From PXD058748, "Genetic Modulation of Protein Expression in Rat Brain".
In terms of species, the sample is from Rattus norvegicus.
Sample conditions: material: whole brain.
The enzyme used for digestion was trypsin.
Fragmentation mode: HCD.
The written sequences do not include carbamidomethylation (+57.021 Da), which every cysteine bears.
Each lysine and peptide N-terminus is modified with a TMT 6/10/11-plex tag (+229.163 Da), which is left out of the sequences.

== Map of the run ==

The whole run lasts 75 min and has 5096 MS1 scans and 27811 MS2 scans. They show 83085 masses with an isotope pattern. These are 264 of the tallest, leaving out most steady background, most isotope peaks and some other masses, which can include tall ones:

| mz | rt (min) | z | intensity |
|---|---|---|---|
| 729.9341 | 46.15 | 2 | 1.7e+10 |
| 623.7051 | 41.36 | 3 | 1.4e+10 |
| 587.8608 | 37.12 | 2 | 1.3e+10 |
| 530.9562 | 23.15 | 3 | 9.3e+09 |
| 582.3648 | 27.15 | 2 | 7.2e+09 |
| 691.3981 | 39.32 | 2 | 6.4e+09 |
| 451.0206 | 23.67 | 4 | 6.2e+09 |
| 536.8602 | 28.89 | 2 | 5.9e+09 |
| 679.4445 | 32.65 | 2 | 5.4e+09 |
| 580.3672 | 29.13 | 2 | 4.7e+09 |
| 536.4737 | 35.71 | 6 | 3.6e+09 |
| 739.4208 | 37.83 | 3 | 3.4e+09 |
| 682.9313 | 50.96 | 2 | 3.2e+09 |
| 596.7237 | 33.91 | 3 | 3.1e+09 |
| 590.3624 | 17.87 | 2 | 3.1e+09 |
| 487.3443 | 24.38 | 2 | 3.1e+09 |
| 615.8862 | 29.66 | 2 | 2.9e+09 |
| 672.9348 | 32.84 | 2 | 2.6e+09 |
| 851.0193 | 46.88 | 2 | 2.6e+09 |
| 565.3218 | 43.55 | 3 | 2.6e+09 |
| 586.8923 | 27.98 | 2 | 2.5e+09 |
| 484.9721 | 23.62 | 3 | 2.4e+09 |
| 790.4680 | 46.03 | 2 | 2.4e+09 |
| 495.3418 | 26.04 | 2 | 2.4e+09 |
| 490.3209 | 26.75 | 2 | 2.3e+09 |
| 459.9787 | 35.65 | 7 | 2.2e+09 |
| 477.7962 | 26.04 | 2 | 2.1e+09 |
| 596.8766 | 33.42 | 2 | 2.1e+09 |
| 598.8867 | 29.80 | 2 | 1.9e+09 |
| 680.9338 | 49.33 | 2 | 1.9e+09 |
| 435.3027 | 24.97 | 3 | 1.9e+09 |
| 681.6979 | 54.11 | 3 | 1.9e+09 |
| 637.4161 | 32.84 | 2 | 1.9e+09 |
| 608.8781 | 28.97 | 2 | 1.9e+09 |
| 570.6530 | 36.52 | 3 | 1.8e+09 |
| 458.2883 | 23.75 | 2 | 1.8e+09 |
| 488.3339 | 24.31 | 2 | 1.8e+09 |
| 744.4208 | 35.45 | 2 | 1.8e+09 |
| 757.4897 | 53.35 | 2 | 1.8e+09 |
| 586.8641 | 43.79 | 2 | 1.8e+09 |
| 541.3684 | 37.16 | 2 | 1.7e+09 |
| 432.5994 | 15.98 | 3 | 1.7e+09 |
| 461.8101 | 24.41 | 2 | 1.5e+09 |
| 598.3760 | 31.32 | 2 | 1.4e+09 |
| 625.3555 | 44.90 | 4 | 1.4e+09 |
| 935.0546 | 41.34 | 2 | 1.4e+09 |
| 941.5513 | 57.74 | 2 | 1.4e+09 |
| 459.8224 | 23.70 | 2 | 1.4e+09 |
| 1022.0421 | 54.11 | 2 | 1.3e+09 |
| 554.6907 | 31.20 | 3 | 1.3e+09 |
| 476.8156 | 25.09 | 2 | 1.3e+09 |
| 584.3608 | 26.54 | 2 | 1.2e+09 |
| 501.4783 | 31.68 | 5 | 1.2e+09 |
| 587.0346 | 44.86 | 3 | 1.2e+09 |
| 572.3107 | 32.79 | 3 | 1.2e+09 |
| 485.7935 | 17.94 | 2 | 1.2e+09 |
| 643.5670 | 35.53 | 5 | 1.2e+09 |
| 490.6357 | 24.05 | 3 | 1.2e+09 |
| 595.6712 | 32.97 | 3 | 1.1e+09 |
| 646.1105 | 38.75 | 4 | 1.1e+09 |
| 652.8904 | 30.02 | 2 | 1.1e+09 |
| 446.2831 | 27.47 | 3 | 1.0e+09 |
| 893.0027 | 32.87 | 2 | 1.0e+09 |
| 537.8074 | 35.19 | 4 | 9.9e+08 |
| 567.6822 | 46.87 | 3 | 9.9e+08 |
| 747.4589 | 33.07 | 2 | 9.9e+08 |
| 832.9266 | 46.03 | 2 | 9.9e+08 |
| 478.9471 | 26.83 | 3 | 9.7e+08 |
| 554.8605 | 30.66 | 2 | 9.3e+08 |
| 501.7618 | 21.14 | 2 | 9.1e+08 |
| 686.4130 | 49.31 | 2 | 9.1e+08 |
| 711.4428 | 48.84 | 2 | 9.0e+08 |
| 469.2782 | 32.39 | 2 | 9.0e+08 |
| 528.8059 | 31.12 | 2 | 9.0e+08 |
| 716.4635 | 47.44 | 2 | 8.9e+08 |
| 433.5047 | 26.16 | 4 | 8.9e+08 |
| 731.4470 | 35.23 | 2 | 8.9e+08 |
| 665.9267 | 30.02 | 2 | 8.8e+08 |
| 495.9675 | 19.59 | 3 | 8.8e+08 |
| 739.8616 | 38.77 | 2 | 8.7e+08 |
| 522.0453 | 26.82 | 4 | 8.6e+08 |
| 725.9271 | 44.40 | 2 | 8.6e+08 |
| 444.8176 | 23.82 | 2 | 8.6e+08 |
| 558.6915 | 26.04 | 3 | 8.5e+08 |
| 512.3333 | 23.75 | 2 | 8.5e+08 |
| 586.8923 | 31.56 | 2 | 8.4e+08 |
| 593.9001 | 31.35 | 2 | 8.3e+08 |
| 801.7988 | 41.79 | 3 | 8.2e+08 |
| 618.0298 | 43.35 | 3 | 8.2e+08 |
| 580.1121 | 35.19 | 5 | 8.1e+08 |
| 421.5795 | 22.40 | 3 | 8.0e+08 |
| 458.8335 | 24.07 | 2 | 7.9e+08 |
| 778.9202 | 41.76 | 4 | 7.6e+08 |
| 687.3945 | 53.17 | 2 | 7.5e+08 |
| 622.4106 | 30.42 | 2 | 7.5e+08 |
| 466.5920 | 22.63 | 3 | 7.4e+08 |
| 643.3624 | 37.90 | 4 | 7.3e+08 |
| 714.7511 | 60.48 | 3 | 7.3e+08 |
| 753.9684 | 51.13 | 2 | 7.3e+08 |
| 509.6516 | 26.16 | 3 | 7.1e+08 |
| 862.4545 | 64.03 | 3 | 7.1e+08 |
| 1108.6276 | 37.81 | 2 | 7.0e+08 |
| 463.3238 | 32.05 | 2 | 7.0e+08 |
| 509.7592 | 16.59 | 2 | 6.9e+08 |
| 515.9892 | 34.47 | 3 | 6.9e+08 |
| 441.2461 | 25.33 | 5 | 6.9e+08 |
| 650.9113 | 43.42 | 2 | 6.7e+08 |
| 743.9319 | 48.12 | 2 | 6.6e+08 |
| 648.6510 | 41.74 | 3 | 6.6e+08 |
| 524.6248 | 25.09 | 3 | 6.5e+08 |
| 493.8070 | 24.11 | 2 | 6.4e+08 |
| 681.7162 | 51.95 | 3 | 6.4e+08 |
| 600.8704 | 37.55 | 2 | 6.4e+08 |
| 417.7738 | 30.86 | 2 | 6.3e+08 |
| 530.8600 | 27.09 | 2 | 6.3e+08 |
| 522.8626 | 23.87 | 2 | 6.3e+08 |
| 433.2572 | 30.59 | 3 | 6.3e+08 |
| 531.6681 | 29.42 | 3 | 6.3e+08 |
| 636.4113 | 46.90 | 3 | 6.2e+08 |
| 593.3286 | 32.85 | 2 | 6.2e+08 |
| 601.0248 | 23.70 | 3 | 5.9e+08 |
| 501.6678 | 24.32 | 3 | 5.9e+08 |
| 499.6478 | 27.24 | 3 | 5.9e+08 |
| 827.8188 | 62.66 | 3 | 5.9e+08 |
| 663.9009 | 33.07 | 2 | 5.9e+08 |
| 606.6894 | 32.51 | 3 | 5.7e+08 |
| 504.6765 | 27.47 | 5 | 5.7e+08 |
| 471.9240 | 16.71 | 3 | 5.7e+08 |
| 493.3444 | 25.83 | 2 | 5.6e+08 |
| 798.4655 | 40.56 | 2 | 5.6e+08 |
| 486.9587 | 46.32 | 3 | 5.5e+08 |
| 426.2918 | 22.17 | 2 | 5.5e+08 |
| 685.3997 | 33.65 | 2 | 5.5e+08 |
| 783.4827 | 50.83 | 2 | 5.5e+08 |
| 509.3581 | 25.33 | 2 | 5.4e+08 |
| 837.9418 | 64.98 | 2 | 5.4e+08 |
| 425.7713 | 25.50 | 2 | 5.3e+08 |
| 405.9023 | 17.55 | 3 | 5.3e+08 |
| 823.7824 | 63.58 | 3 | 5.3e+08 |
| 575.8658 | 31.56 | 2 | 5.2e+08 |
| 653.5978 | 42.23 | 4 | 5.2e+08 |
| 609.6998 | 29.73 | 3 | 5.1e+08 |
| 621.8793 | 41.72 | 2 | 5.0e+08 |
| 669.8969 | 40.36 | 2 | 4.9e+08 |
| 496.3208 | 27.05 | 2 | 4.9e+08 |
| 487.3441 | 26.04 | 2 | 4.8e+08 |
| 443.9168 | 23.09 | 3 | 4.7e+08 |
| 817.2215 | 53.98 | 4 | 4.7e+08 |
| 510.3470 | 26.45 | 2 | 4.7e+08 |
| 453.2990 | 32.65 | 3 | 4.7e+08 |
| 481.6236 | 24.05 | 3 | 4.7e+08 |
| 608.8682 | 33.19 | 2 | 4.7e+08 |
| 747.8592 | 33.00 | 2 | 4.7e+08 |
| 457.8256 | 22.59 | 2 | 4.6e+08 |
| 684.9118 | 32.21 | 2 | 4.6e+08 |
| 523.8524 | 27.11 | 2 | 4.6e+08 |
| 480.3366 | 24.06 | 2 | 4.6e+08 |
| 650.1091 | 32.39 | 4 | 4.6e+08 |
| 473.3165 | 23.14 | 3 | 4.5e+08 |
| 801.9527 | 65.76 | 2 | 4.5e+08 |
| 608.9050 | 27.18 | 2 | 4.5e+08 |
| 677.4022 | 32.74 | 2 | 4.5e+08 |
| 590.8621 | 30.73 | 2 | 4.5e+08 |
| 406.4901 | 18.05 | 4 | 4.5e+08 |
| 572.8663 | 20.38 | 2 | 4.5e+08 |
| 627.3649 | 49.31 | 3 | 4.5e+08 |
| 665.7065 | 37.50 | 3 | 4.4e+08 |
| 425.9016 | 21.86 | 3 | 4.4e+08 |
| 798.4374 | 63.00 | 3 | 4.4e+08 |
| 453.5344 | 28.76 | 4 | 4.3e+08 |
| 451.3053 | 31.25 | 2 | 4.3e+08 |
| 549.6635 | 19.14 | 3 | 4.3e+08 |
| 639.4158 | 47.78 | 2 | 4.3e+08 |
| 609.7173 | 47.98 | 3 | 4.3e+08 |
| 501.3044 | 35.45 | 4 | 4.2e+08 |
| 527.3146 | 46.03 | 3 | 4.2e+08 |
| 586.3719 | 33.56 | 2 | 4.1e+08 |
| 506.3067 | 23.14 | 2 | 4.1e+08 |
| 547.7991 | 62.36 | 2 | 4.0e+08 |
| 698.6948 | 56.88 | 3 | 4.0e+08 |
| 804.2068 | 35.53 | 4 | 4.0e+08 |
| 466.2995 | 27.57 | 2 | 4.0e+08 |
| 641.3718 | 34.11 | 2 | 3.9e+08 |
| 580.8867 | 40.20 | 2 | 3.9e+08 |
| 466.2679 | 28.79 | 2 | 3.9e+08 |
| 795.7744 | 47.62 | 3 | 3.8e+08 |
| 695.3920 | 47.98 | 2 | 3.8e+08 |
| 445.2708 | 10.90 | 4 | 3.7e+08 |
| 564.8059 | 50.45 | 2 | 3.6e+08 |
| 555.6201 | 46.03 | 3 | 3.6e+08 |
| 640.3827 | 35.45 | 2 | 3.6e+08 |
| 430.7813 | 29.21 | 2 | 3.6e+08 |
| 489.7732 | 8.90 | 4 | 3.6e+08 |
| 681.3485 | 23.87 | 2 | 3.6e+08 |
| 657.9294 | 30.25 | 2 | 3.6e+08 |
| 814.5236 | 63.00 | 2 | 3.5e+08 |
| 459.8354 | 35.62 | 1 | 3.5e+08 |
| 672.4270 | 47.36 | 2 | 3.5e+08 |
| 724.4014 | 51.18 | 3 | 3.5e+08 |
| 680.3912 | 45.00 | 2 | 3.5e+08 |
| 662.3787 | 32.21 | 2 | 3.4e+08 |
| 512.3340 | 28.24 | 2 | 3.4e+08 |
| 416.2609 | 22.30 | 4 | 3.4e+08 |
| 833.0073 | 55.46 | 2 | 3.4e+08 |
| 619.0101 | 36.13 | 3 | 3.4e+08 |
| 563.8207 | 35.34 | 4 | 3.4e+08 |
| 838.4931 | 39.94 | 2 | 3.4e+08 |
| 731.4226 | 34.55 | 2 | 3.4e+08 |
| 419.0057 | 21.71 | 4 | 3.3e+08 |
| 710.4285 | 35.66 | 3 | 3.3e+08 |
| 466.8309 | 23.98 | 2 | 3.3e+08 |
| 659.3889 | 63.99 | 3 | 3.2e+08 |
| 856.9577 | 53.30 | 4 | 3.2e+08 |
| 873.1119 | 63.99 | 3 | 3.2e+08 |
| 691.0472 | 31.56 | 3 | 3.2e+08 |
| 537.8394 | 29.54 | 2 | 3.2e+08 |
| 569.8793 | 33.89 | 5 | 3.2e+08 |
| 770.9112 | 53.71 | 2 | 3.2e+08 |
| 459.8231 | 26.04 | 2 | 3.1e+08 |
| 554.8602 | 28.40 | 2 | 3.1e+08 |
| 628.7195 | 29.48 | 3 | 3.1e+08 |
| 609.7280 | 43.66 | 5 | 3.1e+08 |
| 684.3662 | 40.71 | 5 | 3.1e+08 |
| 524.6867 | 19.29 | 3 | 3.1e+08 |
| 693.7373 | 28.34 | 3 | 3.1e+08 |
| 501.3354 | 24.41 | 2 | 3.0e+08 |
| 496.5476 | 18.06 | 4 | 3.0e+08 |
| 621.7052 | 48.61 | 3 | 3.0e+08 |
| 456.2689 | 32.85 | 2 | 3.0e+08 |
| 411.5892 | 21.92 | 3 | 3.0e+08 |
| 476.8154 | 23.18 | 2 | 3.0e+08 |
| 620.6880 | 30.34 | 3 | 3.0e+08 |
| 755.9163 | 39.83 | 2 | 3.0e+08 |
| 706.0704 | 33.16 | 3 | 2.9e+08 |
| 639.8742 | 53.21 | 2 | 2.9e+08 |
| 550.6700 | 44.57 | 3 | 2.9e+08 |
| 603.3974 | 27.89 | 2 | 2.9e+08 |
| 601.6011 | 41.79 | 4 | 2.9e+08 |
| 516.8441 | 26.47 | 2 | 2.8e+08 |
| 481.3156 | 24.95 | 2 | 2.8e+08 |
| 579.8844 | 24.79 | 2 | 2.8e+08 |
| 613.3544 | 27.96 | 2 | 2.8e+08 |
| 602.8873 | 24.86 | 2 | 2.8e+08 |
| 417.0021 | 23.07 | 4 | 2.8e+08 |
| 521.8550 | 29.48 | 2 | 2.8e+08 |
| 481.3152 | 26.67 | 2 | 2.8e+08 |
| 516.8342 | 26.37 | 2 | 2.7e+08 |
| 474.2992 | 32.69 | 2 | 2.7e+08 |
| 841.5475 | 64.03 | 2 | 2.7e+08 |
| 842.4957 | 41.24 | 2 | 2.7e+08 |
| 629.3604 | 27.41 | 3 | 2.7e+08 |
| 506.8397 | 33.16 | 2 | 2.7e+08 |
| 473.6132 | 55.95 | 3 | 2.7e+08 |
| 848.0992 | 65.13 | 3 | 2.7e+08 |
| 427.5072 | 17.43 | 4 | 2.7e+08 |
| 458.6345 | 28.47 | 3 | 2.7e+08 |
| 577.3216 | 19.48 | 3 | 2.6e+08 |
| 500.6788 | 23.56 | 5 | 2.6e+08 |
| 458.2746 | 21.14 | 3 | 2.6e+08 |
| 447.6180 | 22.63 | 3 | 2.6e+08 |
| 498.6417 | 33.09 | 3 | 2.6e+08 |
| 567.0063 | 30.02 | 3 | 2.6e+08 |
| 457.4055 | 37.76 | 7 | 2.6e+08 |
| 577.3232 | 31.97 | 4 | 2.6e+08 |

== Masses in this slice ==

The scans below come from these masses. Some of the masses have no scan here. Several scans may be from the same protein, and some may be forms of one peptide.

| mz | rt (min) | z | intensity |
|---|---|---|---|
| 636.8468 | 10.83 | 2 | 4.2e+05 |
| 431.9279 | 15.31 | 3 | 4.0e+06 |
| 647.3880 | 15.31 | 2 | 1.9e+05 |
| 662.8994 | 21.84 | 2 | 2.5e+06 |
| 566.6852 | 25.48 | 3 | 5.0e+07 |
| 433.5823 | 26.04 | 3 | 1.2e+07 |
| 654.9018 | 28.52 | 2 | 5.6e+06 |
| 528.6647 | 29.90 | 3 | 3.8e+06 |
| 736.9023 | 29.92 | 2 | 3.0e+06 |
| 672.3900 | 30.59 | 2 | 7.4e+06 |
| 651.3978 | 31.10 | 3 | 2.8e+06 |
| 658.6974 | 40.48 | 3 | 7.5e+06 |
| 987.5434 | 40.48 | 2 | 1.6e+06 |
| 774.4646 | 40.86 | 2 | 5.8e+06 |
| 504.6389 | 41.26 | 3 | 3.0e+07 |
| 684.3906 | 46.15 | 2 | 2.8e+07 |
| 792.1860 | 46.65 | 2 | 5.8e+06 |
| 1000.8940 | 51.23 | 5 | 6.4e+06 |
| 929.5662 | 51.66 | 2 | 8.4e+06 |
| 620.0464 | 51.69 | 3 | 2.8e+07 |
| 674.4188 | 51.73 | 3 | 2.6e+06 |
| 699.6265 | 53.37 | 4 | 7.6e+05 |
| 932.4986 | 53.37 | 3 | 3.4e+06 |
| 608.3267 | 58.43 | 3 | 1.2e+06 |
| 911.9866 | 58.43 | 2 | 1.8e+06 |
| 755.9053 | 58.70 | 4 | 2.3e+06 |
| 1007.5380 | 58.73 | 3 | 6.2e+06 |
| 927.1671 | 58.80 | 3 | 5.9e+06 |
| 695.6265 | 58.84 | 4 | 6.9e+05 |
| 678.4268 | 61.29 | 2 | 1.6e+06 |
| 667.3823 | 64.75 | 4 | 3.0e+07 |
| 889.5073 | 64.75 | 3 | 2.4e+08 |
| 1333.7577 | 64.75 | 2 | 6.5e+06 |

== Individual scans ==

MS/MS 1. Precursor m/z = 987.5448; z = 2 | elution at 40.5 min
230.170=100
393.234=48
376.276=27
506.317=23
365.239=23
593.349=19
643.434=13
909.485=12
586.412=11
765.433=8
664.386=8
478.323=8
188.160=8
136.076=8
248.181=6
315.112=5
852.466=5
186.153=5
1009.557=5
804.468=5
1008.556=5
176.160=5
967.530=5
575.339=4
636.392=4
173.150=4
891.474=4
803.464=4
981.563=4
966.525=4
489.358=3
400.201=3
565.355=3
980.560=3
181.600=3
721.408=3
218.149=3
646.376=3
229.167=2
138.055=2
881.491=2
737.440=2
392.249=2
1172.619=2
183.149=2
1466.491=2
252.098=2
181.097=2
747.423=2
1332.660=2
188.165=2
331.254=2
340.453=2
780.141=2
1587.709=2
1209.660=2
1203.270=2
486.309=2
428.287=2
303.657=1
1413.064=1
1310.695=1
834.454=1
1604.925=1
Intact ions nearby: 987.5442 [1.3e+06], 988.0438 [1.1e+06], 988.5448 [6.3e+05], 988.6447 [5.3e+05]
Rank 1: YLSATSGVYCGPLK
P(correct): 99%
Annotated peaks: 136.076 -> imm(Y); 230.170 -> whole tag; 315.112 -> internal CGP; 365.239 -> a(1); 376.276 -> y(1); 393.234 -> b(1); 478.323 -> a(2); 489.358 -> y(2); 506.317 -> b(2); 565.355 -> a(3); 575.339 -> b(3)-18; 586.412 -> y(3); 593.349 -> b(3); 636.392 -> a(4); 643.434 -> y(4); 646.376 -> b(4)-18; 664.386 -> b(4); 737.440 -> a(5); 747.423 -> b(5)-18; 765.433 -> b(5); 803.464 -> y(5); 834.454 -> b(6)-18; 852.466 -> b(6); 881.491 -> a(7); 891.474 -> b(7)-18; 909.485 -> b(7); 966.525 -> y(6); 967.530 -> y(6) iso1; 980.560 -> a(8); 1008.556 -> b(8); 1009.557 -> b(8) iso1; 1209.660 -> y(9); 1310.695 -> y(10)

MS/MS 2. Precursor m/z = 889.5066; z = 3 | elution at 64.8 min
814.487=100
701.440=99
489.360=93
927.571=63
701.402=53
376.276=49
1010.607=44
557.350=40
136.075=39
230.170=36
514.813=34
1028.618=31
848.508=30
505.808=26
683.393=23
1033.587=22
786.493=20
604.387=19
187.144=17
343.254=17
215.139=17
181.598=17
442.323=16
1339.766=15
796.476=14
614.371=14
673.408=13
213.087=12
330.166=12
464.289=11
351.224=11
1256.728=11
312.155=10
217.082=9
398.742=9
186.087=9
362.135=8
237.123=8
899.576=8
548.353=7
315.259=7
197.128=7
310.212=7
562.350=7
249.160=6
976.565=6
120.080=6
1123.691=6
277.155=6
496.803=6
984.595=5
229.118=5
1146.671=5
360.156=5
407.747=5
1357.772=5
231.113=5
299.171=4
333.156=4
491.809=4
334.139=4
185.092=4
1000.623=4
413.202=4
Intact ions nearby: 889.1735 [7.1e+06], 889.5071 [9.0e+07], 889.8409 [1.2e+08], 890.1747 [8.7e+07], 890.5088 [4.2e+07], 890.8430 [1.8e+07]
Rank 1: LVDGSLLTLDTYLGQFPDIK
P(correct): 99%
Annotated peaks: 120.080 -> imm(F); 136.075 -> imm(Y); 185.092 -> internal PD-28; 186.087 -> internal GQ; 187.144 -> internal LT-28; 197.128 -> internal LT-18; 213.087 -> internal PD; 215.139 -> internal LT; 217.082 -> internal DT; 229.118 -> internal LD; 230.170 -> whole tag; 249.160 -> internal YL-28; 277.155 -> internal YL; 299.171 -> internal LGQ; 312.155 -> internal TLD-18; 315.259 -> a(1); 330.166 -> internal TLD; 333.156 -> internal GQF; 343.254 -> b(1); 351.224 -> y(4)^2; 360.156 -> internal FPD; 376.276 -> y(1); 442.323 -> b(2); 489.360 -> y(2); 557.350 -> b(3); 604.387 -> y(3); 614.371 -> b(4); 673.408 -> a(5); 683.393 -> b(5)-18; 701.402 -> b(5); 701.440 -> y(4); 786.493 -> a(6); 796.476 -> b(6)-18; 814.487 -> b(6); 848.508 -> y(5); 899.576 -> a(7); 927.571 -> b(7); 976.565 -> y(6); 1000.623 -> a(8); 1010.607 -> b(8)-18; 1028.618 -> b(8); 1033.587 -> y(7); 1123.691 -> b(9)-18; 1146.671 -> y(8); 1256.728 -> b(10); 1339.766 -> b(11)-18; 1357.772 -> b(11)

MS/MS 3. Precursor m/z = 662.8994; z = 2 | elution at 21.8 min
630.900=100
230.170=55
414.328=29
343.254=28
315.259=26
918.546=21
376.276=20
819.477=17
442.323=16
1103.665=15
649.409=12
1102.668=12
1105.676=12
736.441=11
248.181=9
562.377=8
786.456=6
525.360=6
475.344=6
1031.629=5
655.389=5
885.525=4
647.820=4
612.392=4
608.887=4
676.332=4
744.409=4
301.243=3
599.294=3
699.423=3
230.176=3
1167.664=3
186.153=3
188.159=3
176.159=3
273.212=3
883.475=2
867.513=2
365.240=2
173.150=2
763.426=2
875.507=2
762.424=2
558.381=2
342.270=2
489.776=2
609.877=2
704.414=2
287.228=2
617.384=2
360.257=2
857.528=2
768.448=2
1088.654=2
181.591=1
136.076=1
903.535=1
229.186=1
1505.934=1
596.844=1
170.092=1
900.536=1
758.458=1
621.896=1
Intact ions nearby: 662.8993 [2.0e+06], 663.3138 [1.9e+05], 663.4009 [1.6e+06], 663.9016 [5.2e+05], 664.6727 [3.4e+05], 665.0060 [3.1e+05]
Rank 1: IVM[Oxidation]SSSVK
P(correct): 99%
Annotated peaks: 230.170 -> whole tag; 315.259 -> a(1); 343.254 -> b(1); 376.276 -> y(1); 414.328 -> a(2); 442.323 -> b(2); 475.344 -> y(2); 525.360 -> b(3)-64; 562.377 -> y(3); 612.392 -> b(4)-64; 630.900 -> parent-64^2; 649.409 -> y(4); 699.423 -> b(5)-64; 736.441 -> y(5); 763.426 -> b(5); 786.456 -> b(6)-64; 819.477 -> y(6)-64; 883.475 -> y(6); 885.525 -> b(7)-64; 918.546 -> y(7)-64

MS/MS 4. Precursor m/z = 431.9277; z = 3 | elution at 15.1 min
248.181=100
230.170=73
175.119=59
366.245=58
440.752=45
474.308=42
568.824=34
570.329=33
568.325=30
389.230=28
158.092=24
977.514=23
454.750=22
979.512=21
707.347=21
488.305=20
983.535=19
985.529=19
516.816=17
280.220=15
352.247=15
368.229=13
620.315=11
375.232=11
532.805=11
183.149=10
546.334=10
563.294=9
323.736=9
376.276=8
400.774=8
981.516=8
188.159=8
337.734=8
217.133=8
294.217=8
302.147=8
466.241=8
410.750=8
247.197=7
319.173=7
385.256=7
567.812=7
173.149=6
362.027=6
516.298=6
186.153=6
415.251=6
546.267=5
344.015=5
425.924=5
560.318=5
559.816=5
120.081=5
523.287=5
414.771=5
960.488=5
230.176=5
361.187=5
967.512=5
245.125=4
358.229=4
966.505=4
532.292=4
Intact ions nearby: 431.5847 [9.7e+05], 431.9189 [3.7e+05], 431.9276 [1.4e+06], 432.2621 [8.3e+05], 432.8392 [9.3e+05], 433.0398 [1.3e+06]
Rank 1: KSGPFGSR
P(correct): 99%
Annotated peaks: 120.081 -> imm(F); 158.092 -> y(1)-17; 175.119 -> y(1); 230.170 -> whole tag; 245.125 -> y(2)-17; 294.217 -> b(1)^2; 302.147 -> y(3)-17; 319.173 -> y(3); 337.734 -> b(2)^2; 366.245 -> b(3)^2; 414.771 -> b(4)^2; 425.924 -> parent-18^3; 466.241 -> y(4); 488.305 -> b(5)^2; 516.816 -> b(6)^2; 546.267 -> y(5)-17; 563.294 -> y(5); 620.315 -> y(6); 707.347 -> y(7)

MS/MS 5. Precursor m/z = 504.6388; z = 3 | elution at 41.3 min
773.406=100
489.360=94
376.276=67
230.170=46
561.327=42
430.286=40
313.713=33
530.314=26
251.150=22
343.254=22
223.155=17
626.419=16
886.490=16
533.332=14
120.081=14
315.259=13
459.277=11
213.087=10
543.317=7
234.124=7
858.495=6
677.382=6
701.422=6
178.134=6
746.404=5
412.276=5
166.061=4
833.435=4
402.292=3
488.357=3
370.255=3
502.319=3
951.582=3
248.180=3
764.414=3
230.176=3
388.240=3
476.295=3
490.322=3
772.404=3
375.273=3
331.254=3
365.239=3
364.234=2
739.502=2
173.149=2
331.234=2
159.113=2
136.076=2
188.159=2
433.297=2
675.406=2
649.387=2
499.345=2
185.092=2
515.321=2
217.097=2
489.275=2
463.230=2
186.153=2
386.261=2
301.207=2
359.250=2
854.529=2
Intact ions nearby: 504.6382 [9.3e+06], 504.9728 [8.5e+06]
Rank 1: ISMPDLHLK
P(correct): 99%
Annotated peaks: 185.092 -> internal PD-28; 213.087 -> internal PD; 223.155 -> internal LH-28; 230.170 -> whole tag; 251.150 -> internal LH; 313.713 -> y(3)^2; 315.259 -> a(1); 343.254 -> b(1); 359.250 -> y(1)-17; 364.234 -> internal LHL; 370.255 -> y(4)^2; 376.276 -> y(1); 402.292 -> a(2); 412.276 -> b(2)-18; 430.286 -> b(2); 463.230 -> internal PDLH; 476.295 -> y(6)^2; 489.360 -> y(2); 533.332 -> a(3); 543.317 -> b(3)-18; 561.327 -> b(3); 626.419 -> y(3); 739.502 -> y(4); 773.406 -> b(5); 854.529 -> y(5); 858.495 -> a(6); 886.490 -> b(6); 951.582 -> y(6)

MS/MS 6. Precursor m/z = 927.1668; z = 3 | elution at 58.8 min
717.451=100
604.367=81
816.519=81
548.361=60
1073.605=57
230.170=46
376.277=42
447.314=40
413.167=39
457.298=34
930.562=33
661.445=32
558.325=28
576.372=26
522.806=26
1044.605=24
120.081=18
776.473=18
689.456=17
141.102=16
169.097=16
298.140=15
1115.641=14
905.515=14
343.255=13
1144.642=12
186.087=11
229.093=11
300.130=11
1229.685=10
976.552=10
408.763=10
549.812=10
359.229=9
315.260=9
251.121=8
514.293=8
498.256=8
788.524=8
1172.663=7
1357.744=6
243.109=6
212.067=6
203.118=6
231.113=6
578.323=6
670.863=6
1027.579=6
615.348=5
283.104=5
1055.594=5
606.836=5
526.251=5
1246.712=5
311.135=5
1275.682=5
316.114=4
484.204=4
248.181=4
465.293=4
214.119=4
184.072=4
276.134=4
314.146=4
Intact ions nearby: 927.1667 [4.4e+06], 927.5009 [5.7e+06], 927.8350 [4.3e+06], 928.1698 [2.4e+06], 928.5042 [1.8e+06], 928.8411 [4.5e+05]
Rank 1: INFLVNNAGGQFMAPAEDITAK
P(correct): 99%
Annotated peaks: 120.081 -> imm(F); 141.102 -> internal AP-28; 169.097 -> internal AP; 186.087 -> internal NA; 214.119 -> internal VN; 229.093 -> internal NN; 230.170 -> whole tag; 243.109 -> internal NAG; 276.134 -> internal QF; 298.140 -> internal PAE; 300.130 -> internal NNA; 314.146 -> internal AGGQ; 315.260 -> a(1); 316.114 -> internal AED; 343.255 -> b(1); 376.277 -> y(1); 413.167 -> internal PAED; 447.314 -> y(2); 457.298 -> b(2); 526.251 -> internal PAEDI; 548.361 -> y(3); 576.372 -> a(3); 604.367 -> b(3); 661.445 -> y(4); 689.456 -> a(4); 717.451 -> b(4); 776.473 -> y(5); 788.524 -> a(5); 816.519 -> b(5); 905.515 -> y(6); 930.562 -> b(6); 976.552 -> y(7); 1027.579 -> b(7)-17; 1044.605 -> b(7); 1055.594 -> y(8)-18; 1073.605 -> y(8); 1115.641 -> b(8); 1144.642 -> y(9); 1172.663 -> b(9); 1229.685 -> b(10); 1275.682 -> y(10); 1357.744 -> b(11)

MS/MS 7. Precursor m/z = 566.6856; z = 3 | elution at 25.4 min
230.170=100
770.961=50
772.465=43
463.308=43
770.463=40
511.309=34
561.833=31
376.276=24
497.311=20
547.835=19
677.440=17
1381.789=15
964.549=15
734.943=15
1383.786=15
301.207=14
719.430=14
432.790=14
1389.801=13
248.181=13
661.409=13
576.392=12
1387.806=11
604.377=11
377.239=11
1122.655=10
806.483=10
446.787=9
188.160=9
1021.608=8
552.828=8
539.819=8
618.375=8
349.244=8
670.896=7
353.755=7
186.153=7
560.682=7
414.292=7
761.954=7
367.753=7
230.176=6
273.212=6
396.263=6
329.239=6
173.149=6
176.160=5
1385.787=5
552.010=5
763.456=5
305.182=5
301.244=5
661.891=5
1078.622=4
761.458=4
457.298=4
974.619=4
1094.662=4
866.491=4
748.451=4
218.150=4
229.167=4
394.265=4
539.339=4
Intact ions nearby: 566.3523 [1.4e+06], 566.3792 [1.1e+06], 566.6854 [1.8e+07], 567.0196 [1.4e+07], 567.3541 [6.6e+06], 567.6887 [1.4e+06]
Rank 1: FKGTETISK
P(correct): 99%
Annotated peaks: 230.170 -> whole tag; 349.244 -> a(1); 367.753 -> b(2)^2; 376.276 -> y(1); 377.239 -> b(1); 396.263 -> b(3)^2; 446.787 -> b(4)^2; 463.308 -> y(2); 511.309 -> b(5)^2; 552.828 -> b(6)-18^2; 560.682 -> parent-18^3; 561.833 -> b(6)^2; 576.392 -> y(3); 618.375 -> b(7)^2; 661.409 -> y(8)^2; 661.891 -> b(8)^2; 677.440 -> y(4); 806.483 -> y(5); 964.549 -> y(7); 1021.608 -> b(5); 1094.662 -> a(6); 1122.655 -> b(6)

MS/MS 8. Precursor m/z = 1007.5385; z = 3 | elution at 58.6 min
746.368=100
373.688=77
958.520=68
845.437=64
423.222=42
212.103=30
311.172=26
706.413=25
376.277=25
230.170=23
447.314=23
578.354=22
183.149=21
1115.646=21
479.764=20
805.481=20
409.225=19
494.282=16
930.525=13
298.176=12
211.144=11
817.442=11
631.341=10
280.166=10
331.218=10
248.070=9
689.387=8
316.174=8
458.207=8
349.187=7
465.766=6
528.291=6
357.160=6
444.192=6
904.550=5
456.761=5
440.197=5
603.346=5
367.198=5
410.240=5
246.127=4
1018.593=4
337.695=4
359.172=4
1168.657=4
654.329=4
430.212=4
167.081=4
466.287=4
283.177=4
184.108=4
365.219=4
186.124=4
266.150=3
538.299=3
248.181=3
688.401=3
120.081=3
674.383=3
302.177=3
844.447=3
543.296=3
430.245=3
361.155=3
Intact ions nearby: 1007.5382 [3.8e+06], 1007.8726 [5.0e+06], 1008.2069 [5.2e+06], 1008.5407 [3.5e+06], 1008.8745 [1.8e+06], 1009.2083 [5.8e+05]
Rank 1: TYHDVIPISCLTEFPNVVQMAK
P(correct): 99%
Annotated peaks: 120.081 -> imm(F); 183.149 -> internal IP-28; 184.108 -> internal PN-28; 211.144 -> internal IP; 212.103 -> internal PN; 230.170 -> whole tag; 248.070 -> internal SC; 280.166 -> internal PIS-18; 298.176 -> internal PIS; 311.172 -> internal PNV; 316.174 -> b(3)^2; 331.218 -> b(1); 359.172 -> internal FPN; 361.155 -> internal ISC; 373.688 -> b(4)^2; 376.277 -> y(1); 410.240 -> internal PNVV; 423.222 -> b(5)^2; 430.212 -> internal VQMA; 447.314 -> y(2); 458.207 -> internal PISC; 466.287 -> a(2); 479.764 -> b(6)^2; 494.282 -> b(2); 528.291 -> b(7)^2; 538.299 -> internal PNVVQ; 578.354 -> y(3); 603.346 -> a(3); 631.341 -> b(3); 688.401 -> y(4)-18; 689.387 -> y(4)-17; 706.413 -> y(4); 746.368 -> b(4); 805.481 -> y(5); 817.442 -> a(5); 845.437 -> b(5); 904.550 -> y(6); 930.525 -> a(6); 958.520 -> b(6); 1018.593 -> y(7); 1115.646 -> y(8); 1168.657 -> b(8)

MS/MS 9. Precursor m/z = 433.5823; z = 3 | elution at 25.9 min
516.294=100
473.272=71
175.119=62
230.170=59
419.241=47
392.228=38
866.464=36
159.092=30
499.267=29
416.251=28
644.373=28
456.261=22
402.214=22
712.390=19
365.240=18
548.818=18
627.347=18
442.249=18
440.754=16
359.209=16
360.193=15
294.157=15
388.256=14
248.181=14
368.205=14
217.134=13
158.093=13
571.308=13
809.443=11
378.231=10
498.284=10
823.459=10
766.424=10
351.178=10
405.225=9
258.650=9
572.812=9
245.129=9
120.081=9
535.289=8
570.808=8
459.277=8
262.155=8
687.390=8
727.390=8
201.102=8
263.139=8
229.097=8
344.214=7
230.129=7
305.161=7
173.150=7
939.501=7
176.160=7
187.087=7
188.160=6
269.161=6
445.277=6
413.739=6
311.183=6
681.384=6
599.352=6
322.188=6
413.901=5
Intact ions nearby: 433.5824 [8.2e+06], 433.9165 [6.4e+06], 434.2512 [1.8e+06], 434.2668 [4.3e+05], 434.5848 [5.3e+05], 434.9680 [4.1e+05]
Rank 1: WGPGRPPFR
P(correct): 99%
Annotated peaks: 120.081 -> imm(F); 158.093 -> y(1)-17; 159.092 -> imm(W); 175.119 -> y(1); 217.134 -> internal PF-28; 230.170 -> whole tag; 245.129 -> internal PF; 258.650 -> y(4)^2; 305.161 -> y(2)-17; 311.183 -> internal PGR; 322.188 -> y(2); 368.205 -> internal GPGR; 388.256 -> a(1); 392.228 -> b(5)^2; 402.214 -> y(3)-17; 405.225 -> y(7)-17^2; 413.739 -> y(7)^2; 416.251 -> b(1); 419.241 -> y(3); 440.754 -> b(6)^2; 442.249 -> y(8)^2; 445.277 -> a(2); 473.272 -> b(2); 498.284 -> y(4)-18; 499.267 -> y(4)-17; 516.294 -> y(4); 599.352 -> a(4); 627.347 -> b(4); 712.390 -> y(6)-17; 766.424 -> b(5)-17; 809.443 -> y(7)-17; 866.464 -> y(8)-17

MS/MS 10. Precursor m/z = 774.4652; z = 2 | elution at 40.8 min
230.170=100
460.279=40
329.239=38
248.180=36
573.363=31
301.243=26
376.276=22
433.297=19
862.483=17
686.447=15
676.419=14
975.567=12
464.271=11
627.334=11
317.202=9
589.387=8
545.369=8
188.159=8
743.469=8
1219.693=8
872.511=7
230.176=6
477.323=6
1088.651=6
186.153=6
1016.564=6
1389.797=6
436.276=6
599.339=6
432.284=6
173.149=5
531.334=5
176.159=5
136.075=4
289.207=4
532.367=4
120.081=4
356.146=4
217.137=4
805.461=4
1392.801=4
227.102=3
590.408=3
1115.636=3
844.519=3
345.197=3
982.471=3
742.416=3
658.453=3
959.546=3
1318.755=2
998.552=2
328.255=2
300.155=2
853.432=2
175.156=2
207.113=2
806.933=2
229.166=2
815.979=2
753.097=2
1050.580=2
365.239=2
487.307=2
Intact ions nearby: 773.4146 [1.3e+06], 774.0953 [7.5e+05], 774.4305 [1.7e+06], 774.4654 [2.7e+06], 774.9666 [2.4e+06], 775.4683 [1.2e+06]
Rank 1: VMLLGESGVGK
P(correct): 99%
Annotated peaks: 230.170 -> whole tag; 300.155 -> internal LGE; 301.243 -> a(1); 329.239 -> b(1); 376.276 -> y(1); 432.284 -> a(2); 433.297 -> y(2); 460.279 -> b(2); 532.367 -> y(3); 545.369 -> a(3); 573.363 -> b(3); 589.387 -> y(4); 658.453 -> a(4); 676.419 -> y(5); 686.447 -> b(4); 743.469 -> b(5); 805.461 -> y(6); 844.519 -> a(6); 862.483 -> y(7); 872.511 -> b(6); 959.546 -> b(7); 975.567 -> y(8); 998.552 -> b(8)-18; 1016.564 -> b(8); 1088.651 -> y(9); 1115.636 -> b(9); 1219.693 -> y(10)

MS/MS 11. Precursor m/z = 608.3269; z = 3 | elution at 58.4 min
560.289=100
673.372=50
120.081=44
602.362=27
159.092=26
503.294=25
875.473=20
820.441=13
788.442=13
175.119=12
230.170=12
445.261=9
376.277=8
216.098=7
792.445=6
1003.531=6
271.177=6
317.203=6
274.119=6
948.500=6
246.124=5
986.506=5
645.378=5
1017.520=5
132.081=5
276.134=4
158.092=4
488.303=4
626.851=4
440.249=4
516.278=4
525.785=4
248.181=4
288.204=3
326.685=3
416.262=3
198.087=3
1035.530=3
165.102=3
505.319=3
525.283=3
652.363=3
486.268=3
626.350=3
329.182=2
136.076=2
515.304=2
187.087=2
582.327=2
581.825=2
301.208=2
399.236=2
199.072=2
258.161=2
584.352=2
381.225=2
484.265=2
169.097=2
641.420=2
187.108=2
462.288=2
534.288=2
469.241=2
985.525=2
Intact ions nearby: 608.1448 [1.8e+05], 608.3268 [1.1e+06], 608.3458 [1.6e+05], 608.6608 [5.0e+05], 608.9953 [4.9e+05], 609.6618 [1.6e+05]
Rank 1: SQDLFQSWVSQLR
P(correct): 99%
Annotated peaks: 120.081 -> imm(F); 158.092 -> y(1)-17; 159.092 -> imm(W); 169.097 -> internal VS-18; 175.119 -> y(1); 187.108 -> internal VS; 198.087 -> internal QS-18; 216.098 -> internal QS; 230.170 -> whole tag; 246.124 -> internal SW-28; 271.177 -> y(2)-17; 274.119 -> internal SW; 276.134 -> internal FQ; 288.204 -> y(2); 317.203 -> b(1); 329.182 -> internal SQL; 399.236 -> y(3)-17; 416.262 -> y(3); 445.261 -> b(2); 486.268 -> y(4)-17; 503.294 -> y(4); 560.289 -> b(3); 584.352 -> y(5)-18; 602.362 -> y(5); 645.378 -> a(4); 673.372 -> b(4); 788.442 -> y(6); 792.445 -> a(5); 820.441 -> b(5); 875.473 -> y(7); 948.500 -> b(6); 985.525 -> y(8)-18; 986.506 -> y(8)-17; 1003.531 -> y(8); 1017.520 -> b(7)-18; 1035.530 -> b(7)

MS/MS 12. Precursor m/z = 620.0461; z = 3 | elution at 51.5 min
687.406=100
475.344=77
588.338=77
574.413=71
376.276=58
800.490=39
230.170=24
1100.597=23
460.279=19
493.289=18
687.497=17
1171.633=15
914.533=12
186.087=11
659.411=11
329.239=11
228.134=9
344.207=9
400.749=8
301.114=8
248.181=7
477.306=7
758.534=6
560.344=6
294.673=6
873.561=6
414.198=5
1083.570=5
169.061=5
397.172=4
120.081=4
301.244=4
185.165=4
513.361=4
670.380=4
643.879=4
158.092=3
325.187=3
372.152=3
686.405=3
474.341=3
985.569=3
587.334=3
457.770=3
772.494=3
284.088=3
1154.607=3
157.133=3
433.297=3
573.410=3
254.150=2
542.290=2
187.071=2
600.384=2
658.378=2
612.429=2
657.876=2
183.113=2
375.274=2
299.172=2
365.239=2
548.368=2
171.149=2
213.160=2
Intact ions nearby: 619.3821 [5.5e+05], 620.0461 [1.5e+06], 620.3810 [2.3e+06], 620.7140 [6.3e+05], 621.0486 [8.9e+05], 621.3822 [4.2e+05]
Rank 1: VMQVLNADAIVVK
P(correct): 99%
Annotated peaks: 158.092 -> internal NA-28; 185.165 -> internal VL-28; 186.087 -> internal NA; 187.071 -> internal AD; 213.160 -> internal VL; 228.134 -> internal QV; 230.170 -> whole tag; 299.172 -> internal LNA; 301.114 -> internal NAD; 301.244 -> a(1); 329.239 -> b(1); 372.152 -> internal NADA; 376.276 -> y(1); 414.198 -> internal LNAD; 460.279 -> b(2); 475.344 -> y(2); 560.344 -> a(3); 574.413 -> y(3); 588.338 -> b(3); 659.411 -> a(4); 670.380 -> b(4)-17; 687.406 -> b(4); 687.497 -> y(4); 758.534 -> y(5); 772.494 -> a(5); 800.490 -> b(5); 873.561 -> y(6); 914.533 -> b(6); 985.569 -> b(7); 1083.570 -> b(8)-17; 1100.597 -> b(8); 1154.607 -> b(9)-17; 1171.633 -> b(9)

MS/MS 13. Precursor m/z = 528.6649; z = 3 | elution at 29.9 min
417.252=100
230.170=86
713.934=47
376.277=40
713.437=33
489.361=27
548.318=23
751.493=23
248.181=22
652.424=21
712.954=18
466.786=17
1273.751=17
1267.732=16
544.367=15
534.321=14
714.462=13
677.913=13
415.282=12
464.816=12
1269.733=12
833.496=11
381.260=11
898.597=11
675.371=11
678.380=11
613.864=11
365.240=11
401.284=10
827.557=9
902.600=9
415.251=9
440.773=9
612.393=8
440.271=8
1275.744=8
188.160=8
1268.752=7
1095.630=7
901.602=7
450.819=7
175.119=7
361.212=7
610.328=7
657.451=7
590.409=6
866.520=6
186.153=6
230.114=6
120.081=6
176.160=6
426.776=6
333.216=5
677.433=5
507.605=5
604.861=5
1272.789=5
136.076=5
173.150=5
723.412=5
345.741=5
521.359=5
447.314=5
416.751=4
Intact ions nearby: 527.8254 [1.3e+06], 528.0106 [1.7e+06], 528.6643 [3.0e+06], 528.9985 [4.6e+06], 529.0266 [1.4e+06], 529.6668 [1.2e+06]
Rank 1: MKDVYLK
P(correct): 99%
Annotated peaks: 136.076 -> imm(Y); 230.170 -> whole tag; 333.216 -> a(1); 361.212 -> b(1); 376.277 -> y(1); 417.252 -> b(3)^2; 466.786 -> b(4)^2; 489.361 -> y(2); 548.318 -> b(5)^2; 604.861 -> b(6)^2; 612.393 -> y(6)^2; 652.424 -> y(3); 751.493 -> y(4); 833.496 -> b(3); 866.520 -> y(5); 1095.630 -> b(5)

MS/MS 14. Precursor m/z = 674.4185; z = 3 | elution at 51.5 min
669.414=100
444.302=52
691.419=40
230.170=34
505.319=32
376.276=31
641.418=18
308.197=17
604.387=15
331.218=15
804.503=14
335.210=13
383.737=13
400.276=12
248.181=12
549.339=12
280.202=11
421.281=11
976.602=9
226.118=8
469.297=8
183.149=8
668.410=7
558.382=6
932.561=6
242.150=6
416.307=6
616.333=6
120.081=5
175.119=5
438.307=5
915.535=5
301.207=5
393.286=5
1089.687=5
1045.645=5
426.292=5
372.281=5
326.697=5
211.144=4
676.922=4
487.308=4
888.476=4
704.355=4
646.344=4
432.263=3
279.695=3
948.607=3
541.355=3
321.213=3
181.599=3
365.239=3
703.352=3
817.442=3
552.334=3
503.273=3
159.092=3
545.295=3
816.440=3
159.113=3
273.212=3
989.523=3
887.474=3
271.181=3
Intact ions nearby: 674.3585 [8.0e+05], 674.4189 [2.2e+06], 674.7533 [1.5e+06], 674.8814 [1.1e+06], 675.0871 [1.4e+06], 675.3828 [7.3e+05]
Rank 1: TIPQPPILQLSVEK
P(correct): 99%
Annotated peaks: 183.149 -> internal IP-28; 211.144 -> internal IP; 226.118 -> internal PQ; 230.170 -> whole tag; 242.150 -> internal LQ; 308.197 -> internal PPI; 331.218 -> b(1); 376.276 -> y(1); 416.307 -> a(2); 421.281 -> internal PPIL; 426.292 -> b(2)-18; 444.302 -> b(2); 487.308 -> y(2)-18; 505.319 -> y(2); 541.355 -> b(3); 549.339 -> internal PPILQ; 604.387 -> y(3); 641.418 -> a(4); 668.410 -> parent-18^3; 669.414 -> b(4); 676.922 -> y(10)^2; 691.419 -> y(4); 804.503 -> y(5); 915.535 -> y(6)-17; 932.561 -> y(6); 948.607 -> a(7); 976.602 -> b(7); 1045.645 -> y(7); 1089.687 -> b(8)

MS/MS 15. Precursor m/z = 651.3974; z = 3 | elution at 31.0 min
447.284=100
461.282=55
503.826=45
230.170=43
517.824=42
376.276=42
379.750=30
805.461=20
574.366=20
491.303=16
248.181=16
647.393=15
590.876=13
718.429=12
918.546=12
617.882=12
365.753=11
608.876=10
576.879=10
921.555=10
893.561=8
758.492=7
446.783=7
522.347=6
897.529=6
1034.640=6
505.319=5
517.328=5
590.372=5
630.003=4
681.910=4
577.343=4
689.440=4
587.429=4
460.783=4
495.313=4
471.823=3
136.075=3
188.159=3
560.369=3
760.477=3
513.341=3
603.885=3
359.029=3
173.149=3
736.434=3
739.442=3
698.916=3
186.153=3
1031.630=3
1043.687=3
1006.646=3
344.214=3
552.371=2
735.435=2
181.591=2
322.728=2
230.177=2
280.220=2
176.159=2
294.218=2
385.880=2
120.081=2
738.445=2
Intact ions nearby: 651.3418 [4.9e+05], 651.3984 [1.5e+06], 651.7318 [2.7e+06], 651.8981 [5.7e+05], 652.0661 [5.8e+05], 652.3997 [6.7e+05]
Rank 1: KGNYILSAGVDK
P(correct): 99%
Annotated peaks: 136.075 -> imm(Y); 230.170 -> whole tag; 294.218 -> b(1)^2; 322.728 -> b(2)^2; 376.276 -> y(1); 379.750 -> b(3)^2; 461.282 -> b(4)^2; 491.303 -> y(2); 517.824 -> b(5)^2; 574.366 -> b(6)^2; 587.429 -> b(1); 590.372 -> y(3); 608.876 -> b(7)-18^2; 617.882 -> b(7)^2; 647.393 -> y(4); 681.910 -> b(9)^2; 718.429 -> y(5); 758.492 -> b(3); 805.461 -> y(6); 893.561 -> a(4); 918.546 -> y(7); 921.555 -> b(4); 1006.646 -> a(5); 1031.630 -> y(8); 1034.640 -> b(5)

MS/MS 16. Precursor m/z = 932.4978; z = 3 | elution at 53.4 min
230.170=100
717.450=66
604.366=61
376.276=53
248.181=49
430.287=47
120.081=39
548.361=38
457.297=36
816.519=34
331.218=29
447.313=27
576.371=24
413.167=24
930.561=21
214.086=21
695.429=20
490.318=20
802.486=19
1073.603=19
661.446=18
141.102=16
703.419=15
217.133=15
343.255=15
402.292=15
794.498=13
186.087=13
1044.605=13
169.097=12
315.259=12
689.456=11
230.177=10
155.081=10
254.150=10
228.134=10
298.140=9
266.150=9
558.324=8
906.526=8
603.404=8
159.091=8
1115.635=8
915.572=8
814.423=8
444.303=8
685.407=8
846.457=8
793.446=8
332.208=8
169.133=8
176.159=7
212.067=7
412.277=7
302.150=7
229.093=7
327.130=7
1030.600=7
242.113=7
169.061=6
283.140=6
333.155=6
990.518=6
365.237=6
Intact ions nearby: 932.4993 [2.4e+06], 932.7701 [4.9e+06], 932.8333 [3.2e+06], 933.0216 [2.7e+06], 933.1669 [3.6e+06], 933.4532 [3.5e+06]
Relative to scan 6, this peptide measures about 15.99 Da heavier. The peaks in common include scan 6's b(6), b(7), b(8), y(1), y(2), y(3), y(4) and y(8).
Rank 1: INFLVNNAGGQFM[Oxidation]APAEDITAK
P(correct): 99%
Annotated peaks: 120.081 -> imm(F); 141.102 -> internal AP-28; 169.097 -> internal AP; 186.087 -> internal NA; 229.093 -> internal NN; 230.170 -> whole tag; 298.140 -> internal PAE; 315.259 -> a(1); 333.155 -> internal GQF; 343.255 -> b(1); 376.276 -> y(1); 413.167 -> internal PAED; 430.287 -> y(2)-17; 447.313 -> y(2); 457.297 -> b(2); 548.361 -> y(3); 576.371 -> a(3); 604.366 -> b(3); 661.446 -> y(4); 689.456 -> a(4); 717.450 -> b(4); 816.519 -> b(5); 930.561 -> b(6); 1044.605 -> b(7); 1073.603 -> y(8); 1115.635 -> b(8)

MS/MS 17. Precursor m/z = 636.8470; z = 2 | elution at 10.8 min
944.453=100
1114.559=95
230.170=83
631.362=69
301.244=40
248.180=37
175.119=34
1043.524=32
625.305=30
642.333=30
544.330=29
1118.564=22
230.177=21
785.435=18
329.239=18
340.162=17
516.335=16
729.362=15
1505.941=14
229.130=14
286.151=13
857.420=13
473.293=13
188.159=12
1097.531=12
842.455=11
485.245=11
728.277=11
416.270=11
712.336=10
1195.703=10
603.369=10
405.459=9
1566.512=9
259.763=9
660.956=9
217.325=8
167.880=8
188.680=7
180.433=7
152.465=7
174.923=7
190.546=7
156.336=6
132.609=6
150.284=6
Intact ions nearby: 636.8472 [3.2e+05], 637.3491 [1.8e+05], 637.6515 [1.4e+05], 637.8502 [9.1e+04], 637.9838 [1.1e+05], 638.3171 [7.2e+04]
Rank 1: VSGASPGGQQR
P(correct): 99%
Annotated peaks: 175.119 -> y(1); 230.170 -> whole tag; 286.151 -> y(2)-17; 301.244 -> a(1); 329.239 -> b(1); 340.162 -> internal PGGQ; 416.270 -> b(2); 473.293 -> b(3); 516.335 -> a(4); 544.330 -> b(4); 603.369 -> a(5); 625.305 -> y(6)-17; 631.362 -> b(5); 642.333 -> y(6); 712.336 -> y(7)-17; 729.362 -> y(7); 785.435 -> b(7); 842.455 -> b(8); 857.420 -> y(9); 944.453 -> y(10)

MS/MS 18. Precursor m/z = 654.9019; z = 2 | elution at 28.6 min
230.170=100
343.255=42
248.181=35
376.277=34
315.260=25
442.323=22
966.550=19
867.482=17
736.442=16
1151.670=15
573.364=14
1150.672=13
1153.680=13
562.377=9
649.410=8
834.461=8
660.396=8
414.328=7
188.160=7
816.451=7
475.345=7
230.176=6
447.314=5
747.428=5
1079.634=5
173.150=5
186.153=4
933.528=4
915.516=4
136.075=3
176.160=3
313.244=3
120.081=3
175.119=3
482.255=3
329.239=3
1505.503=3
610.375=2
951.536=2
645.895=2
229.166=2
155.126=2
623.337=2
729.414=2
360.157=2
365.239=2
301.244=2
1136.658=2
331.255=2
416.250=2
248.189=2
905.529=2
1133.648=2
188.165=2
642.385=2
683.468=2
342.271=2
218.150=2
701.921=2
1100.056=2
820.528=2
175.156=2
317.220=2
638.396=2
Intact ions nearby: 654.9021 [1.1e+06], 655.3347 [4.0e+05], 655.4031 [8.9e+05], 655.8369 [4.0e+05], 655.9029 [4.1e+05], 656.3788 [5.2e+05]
Against scan 3, this peptide measures about 16.00 Da lighter. Shared peaks include that scan's b(1), b(2), y(1), y(2), y(3), y(4) and y(5). Shifted by that mass: scan 3's b(5) to 747.428, y(6) to 867.482.
Rank 1: IVMSSSVK
P(correct): 99%
Annotated peaks: 230.170 -> whole tag; 315.260 -> a(1); 343.255 -> b(1); 376.277 -> y(1); 414.328 -> a(2); 442.323 -> b(2); 475.345 -> y(2); 562.377 -> y(3); 573.364 -> b(3); 642.385 -> b(4)-18; 645.895 -> parent-18^2; 649.410 -> y(4); 660.396 -> b(4); 729.414 -> b(5)-18; 736.442 -> y(5); 747.428 -> b(5); 816.451 -> b(6)-18; 834.461 -> b(6); 867.482 -> y(6); 905.529 -> a(7); 915.516 -> b(7)-18; 933.528 -> b(7); 966.550 -> y(7)

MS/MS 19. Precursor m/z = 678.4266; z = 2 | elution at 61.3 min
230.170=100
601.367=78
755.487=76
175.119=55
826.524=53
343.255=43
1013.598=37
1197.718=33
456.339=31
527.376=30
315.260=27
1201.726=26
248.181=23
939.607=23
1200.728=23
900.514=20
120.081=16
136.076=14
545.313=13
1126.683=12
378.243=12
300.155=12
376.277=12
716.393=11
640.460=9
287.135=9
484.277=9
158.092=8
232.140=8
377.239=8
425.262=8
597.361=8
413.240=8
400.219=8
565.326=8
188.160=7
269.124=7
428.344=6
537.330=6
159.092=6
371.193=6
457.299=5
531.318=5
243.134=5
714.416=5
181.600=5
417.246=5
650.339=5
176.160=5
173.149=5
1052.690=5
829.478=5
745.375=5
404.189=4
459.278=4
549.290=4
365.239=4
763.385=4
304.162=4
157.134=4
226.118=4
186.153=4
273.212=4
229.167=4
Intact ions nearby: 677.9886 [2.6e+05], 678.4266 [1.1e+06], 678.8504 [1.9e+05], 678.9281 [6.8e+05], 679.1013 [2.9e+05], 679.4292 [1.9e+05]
Rank 1: LLALDALLER
P(correct): 99%
Annotated peaks: 158.092 -> y(1)-17; 175.119 -> y(1); 230.170 -> whole tag; 243.134 -> internal LE; 287.135 -> y(2)-17; 300.155 -> internal ALD; 304.162 -> y(2); 315.260 -> a(1); 343.255 -> b(1); 371.193 -> internal ALDA; 400.219 -> y(3)-17; 413.240 -> internal LALD; 417.246 -> y(3); 428.344 -> a(2); 456.339 -> b(2); 527.376 -> b(3); 601.367 -> y(5); 640.460 -> b(4); 716.393 -> y(6); 755.487 -> b(5); 826.524 -> b(6); 829.478 -> y(7); 900.514 -> y(8); 939.607 -> b(7); 1013.598 -> y(9); 1052.690 -> b(8)

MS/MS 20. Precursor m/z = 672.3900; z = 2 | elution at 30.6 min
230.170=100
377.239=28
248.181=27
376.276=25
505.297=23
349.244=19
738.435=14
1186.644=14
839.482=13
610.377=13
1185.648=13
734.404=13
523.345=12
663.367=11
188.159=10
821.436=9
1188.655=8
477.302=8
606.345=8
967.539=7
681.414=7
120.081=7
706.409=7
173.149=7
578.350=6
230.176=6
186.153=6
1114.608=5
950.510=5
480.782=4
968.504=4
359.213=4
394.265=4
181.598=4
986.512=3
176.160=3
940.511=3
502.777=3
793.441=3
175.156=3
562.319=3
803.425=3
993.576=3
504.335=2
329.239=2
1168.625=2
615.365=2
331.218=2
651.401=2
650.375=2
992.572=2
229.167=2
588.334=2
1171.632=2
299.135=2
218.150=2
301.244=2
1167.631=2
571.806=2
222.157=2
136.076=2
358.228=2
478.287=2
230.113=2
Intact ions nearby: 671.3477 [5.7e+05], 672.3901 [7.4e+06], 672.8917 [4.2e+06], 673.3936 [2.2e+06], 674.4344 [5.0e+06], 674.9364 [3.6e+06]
Rank 1: FQTGASFK
P(correct): 99%
Annotated peaks: 120.081 -> imm(F); 230.113 -> internal QT; 230.170 -> whole tag; 349.244 -> a(1); 376.276 -> y(1); 377.239 -> b(1); 477.302 -> a(2); 505.297 -> b(2); 523.345 -> y(2); 578.350 -> a(3); 588.334 -> b(3)-18; 606.345 -> b(3); 610.377 -> y(3); 663.367 -> b(4); 681.414 -> y(4); 706.409 -> a(5); 734.404 -> b(5); 738.435 -> y(5); 793.441 -> a(6); 803.425 -> b(6)-18; 821.436 -> b(6); 839.482 -> y(6); 940.511 -> a(7); 967.539 -> y(7); 968.504 -> b(7)

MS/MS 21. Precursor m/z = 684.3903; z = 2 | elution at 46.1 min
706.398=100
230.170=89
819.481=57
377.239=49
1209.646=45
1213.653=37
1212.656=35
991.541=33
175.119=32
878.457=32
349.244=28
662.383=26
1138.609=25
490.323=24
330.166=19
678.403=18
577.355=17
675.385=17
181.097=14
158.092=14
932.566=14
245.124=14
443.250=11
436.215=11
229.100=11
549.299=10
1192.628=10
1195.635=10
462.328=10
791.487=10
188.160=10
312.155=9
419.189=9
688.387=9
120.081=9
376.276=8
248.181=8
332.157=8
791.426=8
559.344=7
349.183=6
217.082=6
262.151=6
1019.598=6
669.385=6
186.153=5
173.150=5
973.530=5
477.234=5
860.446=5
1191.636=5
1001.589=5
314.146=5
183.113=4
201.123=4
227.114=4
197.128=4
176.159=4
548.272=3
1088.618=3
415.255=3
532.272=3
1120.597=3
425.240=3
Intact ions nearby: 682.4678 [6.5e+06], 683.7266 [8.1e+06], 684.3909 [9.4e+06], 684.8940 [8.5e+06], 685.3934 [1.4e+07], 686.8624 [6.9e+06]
Rank 1: FISEIISSSR
P(correct): 99%
Annotated peaks: 120.081 -> imm(F); 158.092 -> y(1)-17; 175.119 -> y(1); 183.113 -> internal IS-18; 201.123 -> internal IS; 217.082 -> internal SE; 230.170 -> whole tag; 245.124 -> y(2)-17; 262.151 -> y(2); 312.155 -> internal ISE-18; 330.166 -> internal ISE; 332.157 -> y(3)-17; 349.183 -> y(3); 349.244 -> a(1); 377.239 -> b(1); 419.189 -> y(4)-17; 436.215 -> y(4); 443.250 -> internal ISEI; 462.328 -> a(2); 490.323 -> b(2); 532.272 -> y(5)-17; 549.299 -> y(5); 559.344 -> b(3)-18; 577.355 -> b(3); 662.383 -> y(6); 675.385 -> parent-18^2; 678.403 -> a(4); 688.387 -> b(4)-18; 706.398 -> b(4); 791.426 -> y(7); 791.487 -> a(5); 819.481 -> b(5); 860.446 -> y(8)-18; 878.457 -> y(8); 932.566 -> b(6); 973.530 -> y(9)-18; 991.541 -> y(9); 1001.589 -> b(7)-18; 1019.598 -> b(7); 1088.618 -> b(8)-18

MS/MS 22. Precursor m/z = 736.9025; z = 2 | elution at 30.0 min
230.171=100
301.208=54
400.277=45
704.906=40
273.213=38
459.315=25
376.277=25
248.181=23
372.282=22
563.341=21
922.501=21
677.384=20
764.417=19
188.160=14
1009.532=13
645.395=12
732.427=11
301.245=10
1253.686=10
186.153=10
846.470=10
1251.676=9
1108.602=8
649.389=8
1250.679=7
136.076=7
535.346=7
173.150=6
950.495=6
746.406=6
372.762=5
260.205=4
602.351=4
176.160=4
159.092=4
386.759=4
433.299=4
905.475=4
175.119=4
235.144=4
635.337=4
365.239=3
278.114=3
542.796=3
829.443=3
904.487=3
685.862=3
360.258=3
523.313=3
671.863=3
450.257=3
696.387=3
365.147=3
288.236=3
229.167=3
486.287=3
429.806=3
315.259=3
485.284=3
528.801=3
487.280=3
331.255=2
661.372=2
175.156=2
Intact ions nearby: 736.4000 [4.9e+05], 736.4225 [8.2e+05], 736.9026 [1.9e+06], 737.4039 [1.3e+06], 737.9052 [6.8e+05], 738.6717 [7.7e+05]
Rank 1: AVYNSWM[Oxidation]K
P(correct): 99%
Annotated peaks: 136.076 -> imm(Y); 159.092 -> imm(W); 230.171 -> whole tag; 273.213 -> a(1); 301.208 -> b(1); 365.147 -> internal YNS; 372.282 -> a(2); 376.277 -> y(1); 400.277 -> b(2); 459.315 -> y(2)-64; 523.313 -> y(2); 535.346 -> a(3); 563.341 -> b(3); 645.395 -> y(3)-64; 649.389 -> a(4); 677.384 -> b(4); 704.906 -> parent-64^2; 732.427 -> y(4)-64; 746.406 -> b(5)-18; 764.417 -> b(5); 846.470 -> y(5)-64; 922.501 -> a(6); 950.495 -> b(6); 1009.532 -> y(6)-64; 1108.602 -> y(7)-64

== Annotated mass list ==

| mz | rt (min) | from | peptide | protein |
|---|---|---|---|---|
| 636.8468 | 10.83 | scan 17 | VSGASPGGQQR | Syn1 |
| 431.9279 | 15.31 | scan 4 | KSGPFGSR | Rap1gap |
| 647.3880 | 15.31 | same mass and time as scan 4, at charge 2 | KSGPFGSR | Rap1gap |
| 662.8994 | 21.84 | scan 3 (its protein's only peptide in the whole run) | IVM[Oxidation]SSSVK | Slco1c1 (rests on one peptide) |
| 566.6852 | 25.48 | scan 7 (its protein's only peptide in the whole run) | FKGTETISK | Fkbp3 (rests on one peptide) |
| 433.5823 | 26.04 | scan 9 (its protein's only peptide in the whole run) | WGPGRPPFR | Stxbp5l (rests on one peptide) |
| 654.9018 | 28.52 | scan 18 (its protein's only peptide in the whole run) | IVMSSSVK | Slco1c1 (rests on one peptide) |
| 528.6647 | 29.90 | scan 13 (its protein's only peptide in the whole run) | MKDVYLK | Fnbp1 (rests on one peptide) |
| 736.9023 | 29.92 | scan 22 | AVYNSWM[Oxidation]K | Pecr |
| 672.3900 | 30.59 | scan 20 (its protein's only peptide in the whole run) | FQTGASFK | Atp2b4 (rests on one peptide) |
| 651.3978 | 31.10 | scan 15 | KGNYILSAGVDK | a variant or close relative of Tbl1xr1 |
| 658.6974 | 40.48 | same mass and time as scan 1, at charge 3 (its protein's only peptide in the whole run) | YLSATSGVYCGPLK | Supv3l1 (rests on one peptide) |
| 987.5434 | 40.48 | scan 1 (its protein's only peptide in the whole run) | YLSATSGVYCGPLK | Supv3l1 (rests on one peptide) |
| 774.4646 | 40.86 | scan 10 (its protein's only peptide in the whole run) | VMLLGESGVGK | Rem2 (rests on one peptide) |
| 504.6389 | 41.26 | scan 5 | ISMPDLHLK | Ahnak |
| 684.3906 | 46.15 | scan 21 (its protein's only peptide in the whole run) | FISEIISSSR | Spire1 (rests on one peptide) |
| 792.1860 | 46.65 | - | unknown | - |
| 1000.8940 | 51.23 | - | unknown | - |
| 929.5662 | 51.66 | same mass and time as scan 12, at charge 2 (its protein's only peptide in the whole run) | VMQVLNADAIVVK | Snd1 (rests on one peptide) |
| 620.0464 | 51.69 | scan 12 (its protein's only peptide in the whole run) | VMQVLNADAIVVK | Snd1 (rests on one peptide) |
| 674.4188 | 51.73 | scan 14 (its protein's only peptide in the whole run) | TIPQPPILQLSVEK | Sec24a (rests on one peptide) |
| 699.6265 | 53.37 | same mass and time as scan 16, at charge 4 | INFLVNNAGGQFM[Oxidation]APAEDITAK | Pecr |
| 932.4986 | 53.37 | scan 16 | INFLVNNAGGQFM[Oxidation]APAEDITAK | Pecr |
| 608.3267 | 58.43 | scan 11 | SQDLFQSWVSQLR | Osbpl7 |
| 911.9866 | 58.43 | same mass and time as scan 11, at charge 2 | SQDLFQSWVSQLR | Osbpl7 |
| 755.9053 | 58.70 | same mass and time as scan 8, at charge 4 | TYHDVIPISCLTEFPNVVQMAK | Rap1gap |
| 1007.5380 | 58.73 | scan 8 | TYHDVIPISCLTEFPNVVQMAK | Rap1gap |
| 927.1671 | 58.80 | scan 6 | INFLVNNAGGQFMAPAEDITAK | Pecr |
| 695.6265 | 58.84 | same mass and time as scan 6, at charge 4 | INFLVNNAGGQFMAPAEDITAK | Pecr |
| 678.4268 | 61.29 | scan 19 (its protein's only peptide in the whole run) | LLALDALLER | Thada (rests on one peptide) |
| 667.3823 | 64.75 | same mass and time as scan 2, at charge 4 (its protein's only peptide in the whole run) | LVDGSLLTLDTYLGQFPDIK | Amph (rests on one peptide) |
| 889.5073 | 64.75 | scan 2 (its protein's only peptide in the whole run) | LVDGSLLTLDTYLGQFPDIK | Amph (rests on one peptide) |
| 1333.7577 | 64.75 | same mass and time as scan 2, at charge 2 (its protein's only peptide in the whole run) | LVDGSLLTLDTYLGQFPDIK | Amph (rests on one peptide) |

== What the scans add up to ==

- Scans 4 and 8: 2 peptides of Rap1 GTPase-activating protein (Rap1gap, A0A8I5ZN32). These scans cover residues 201-222 and 579-586 of its 753 residues.
- Scans 6, 16 and 22: 2 peptides of Peroxisomal trans-2-enoyl-CoA reductase (Pecr, Q9WVK3). These scans cover residues 101-122 and 141-148 of its 303 residues.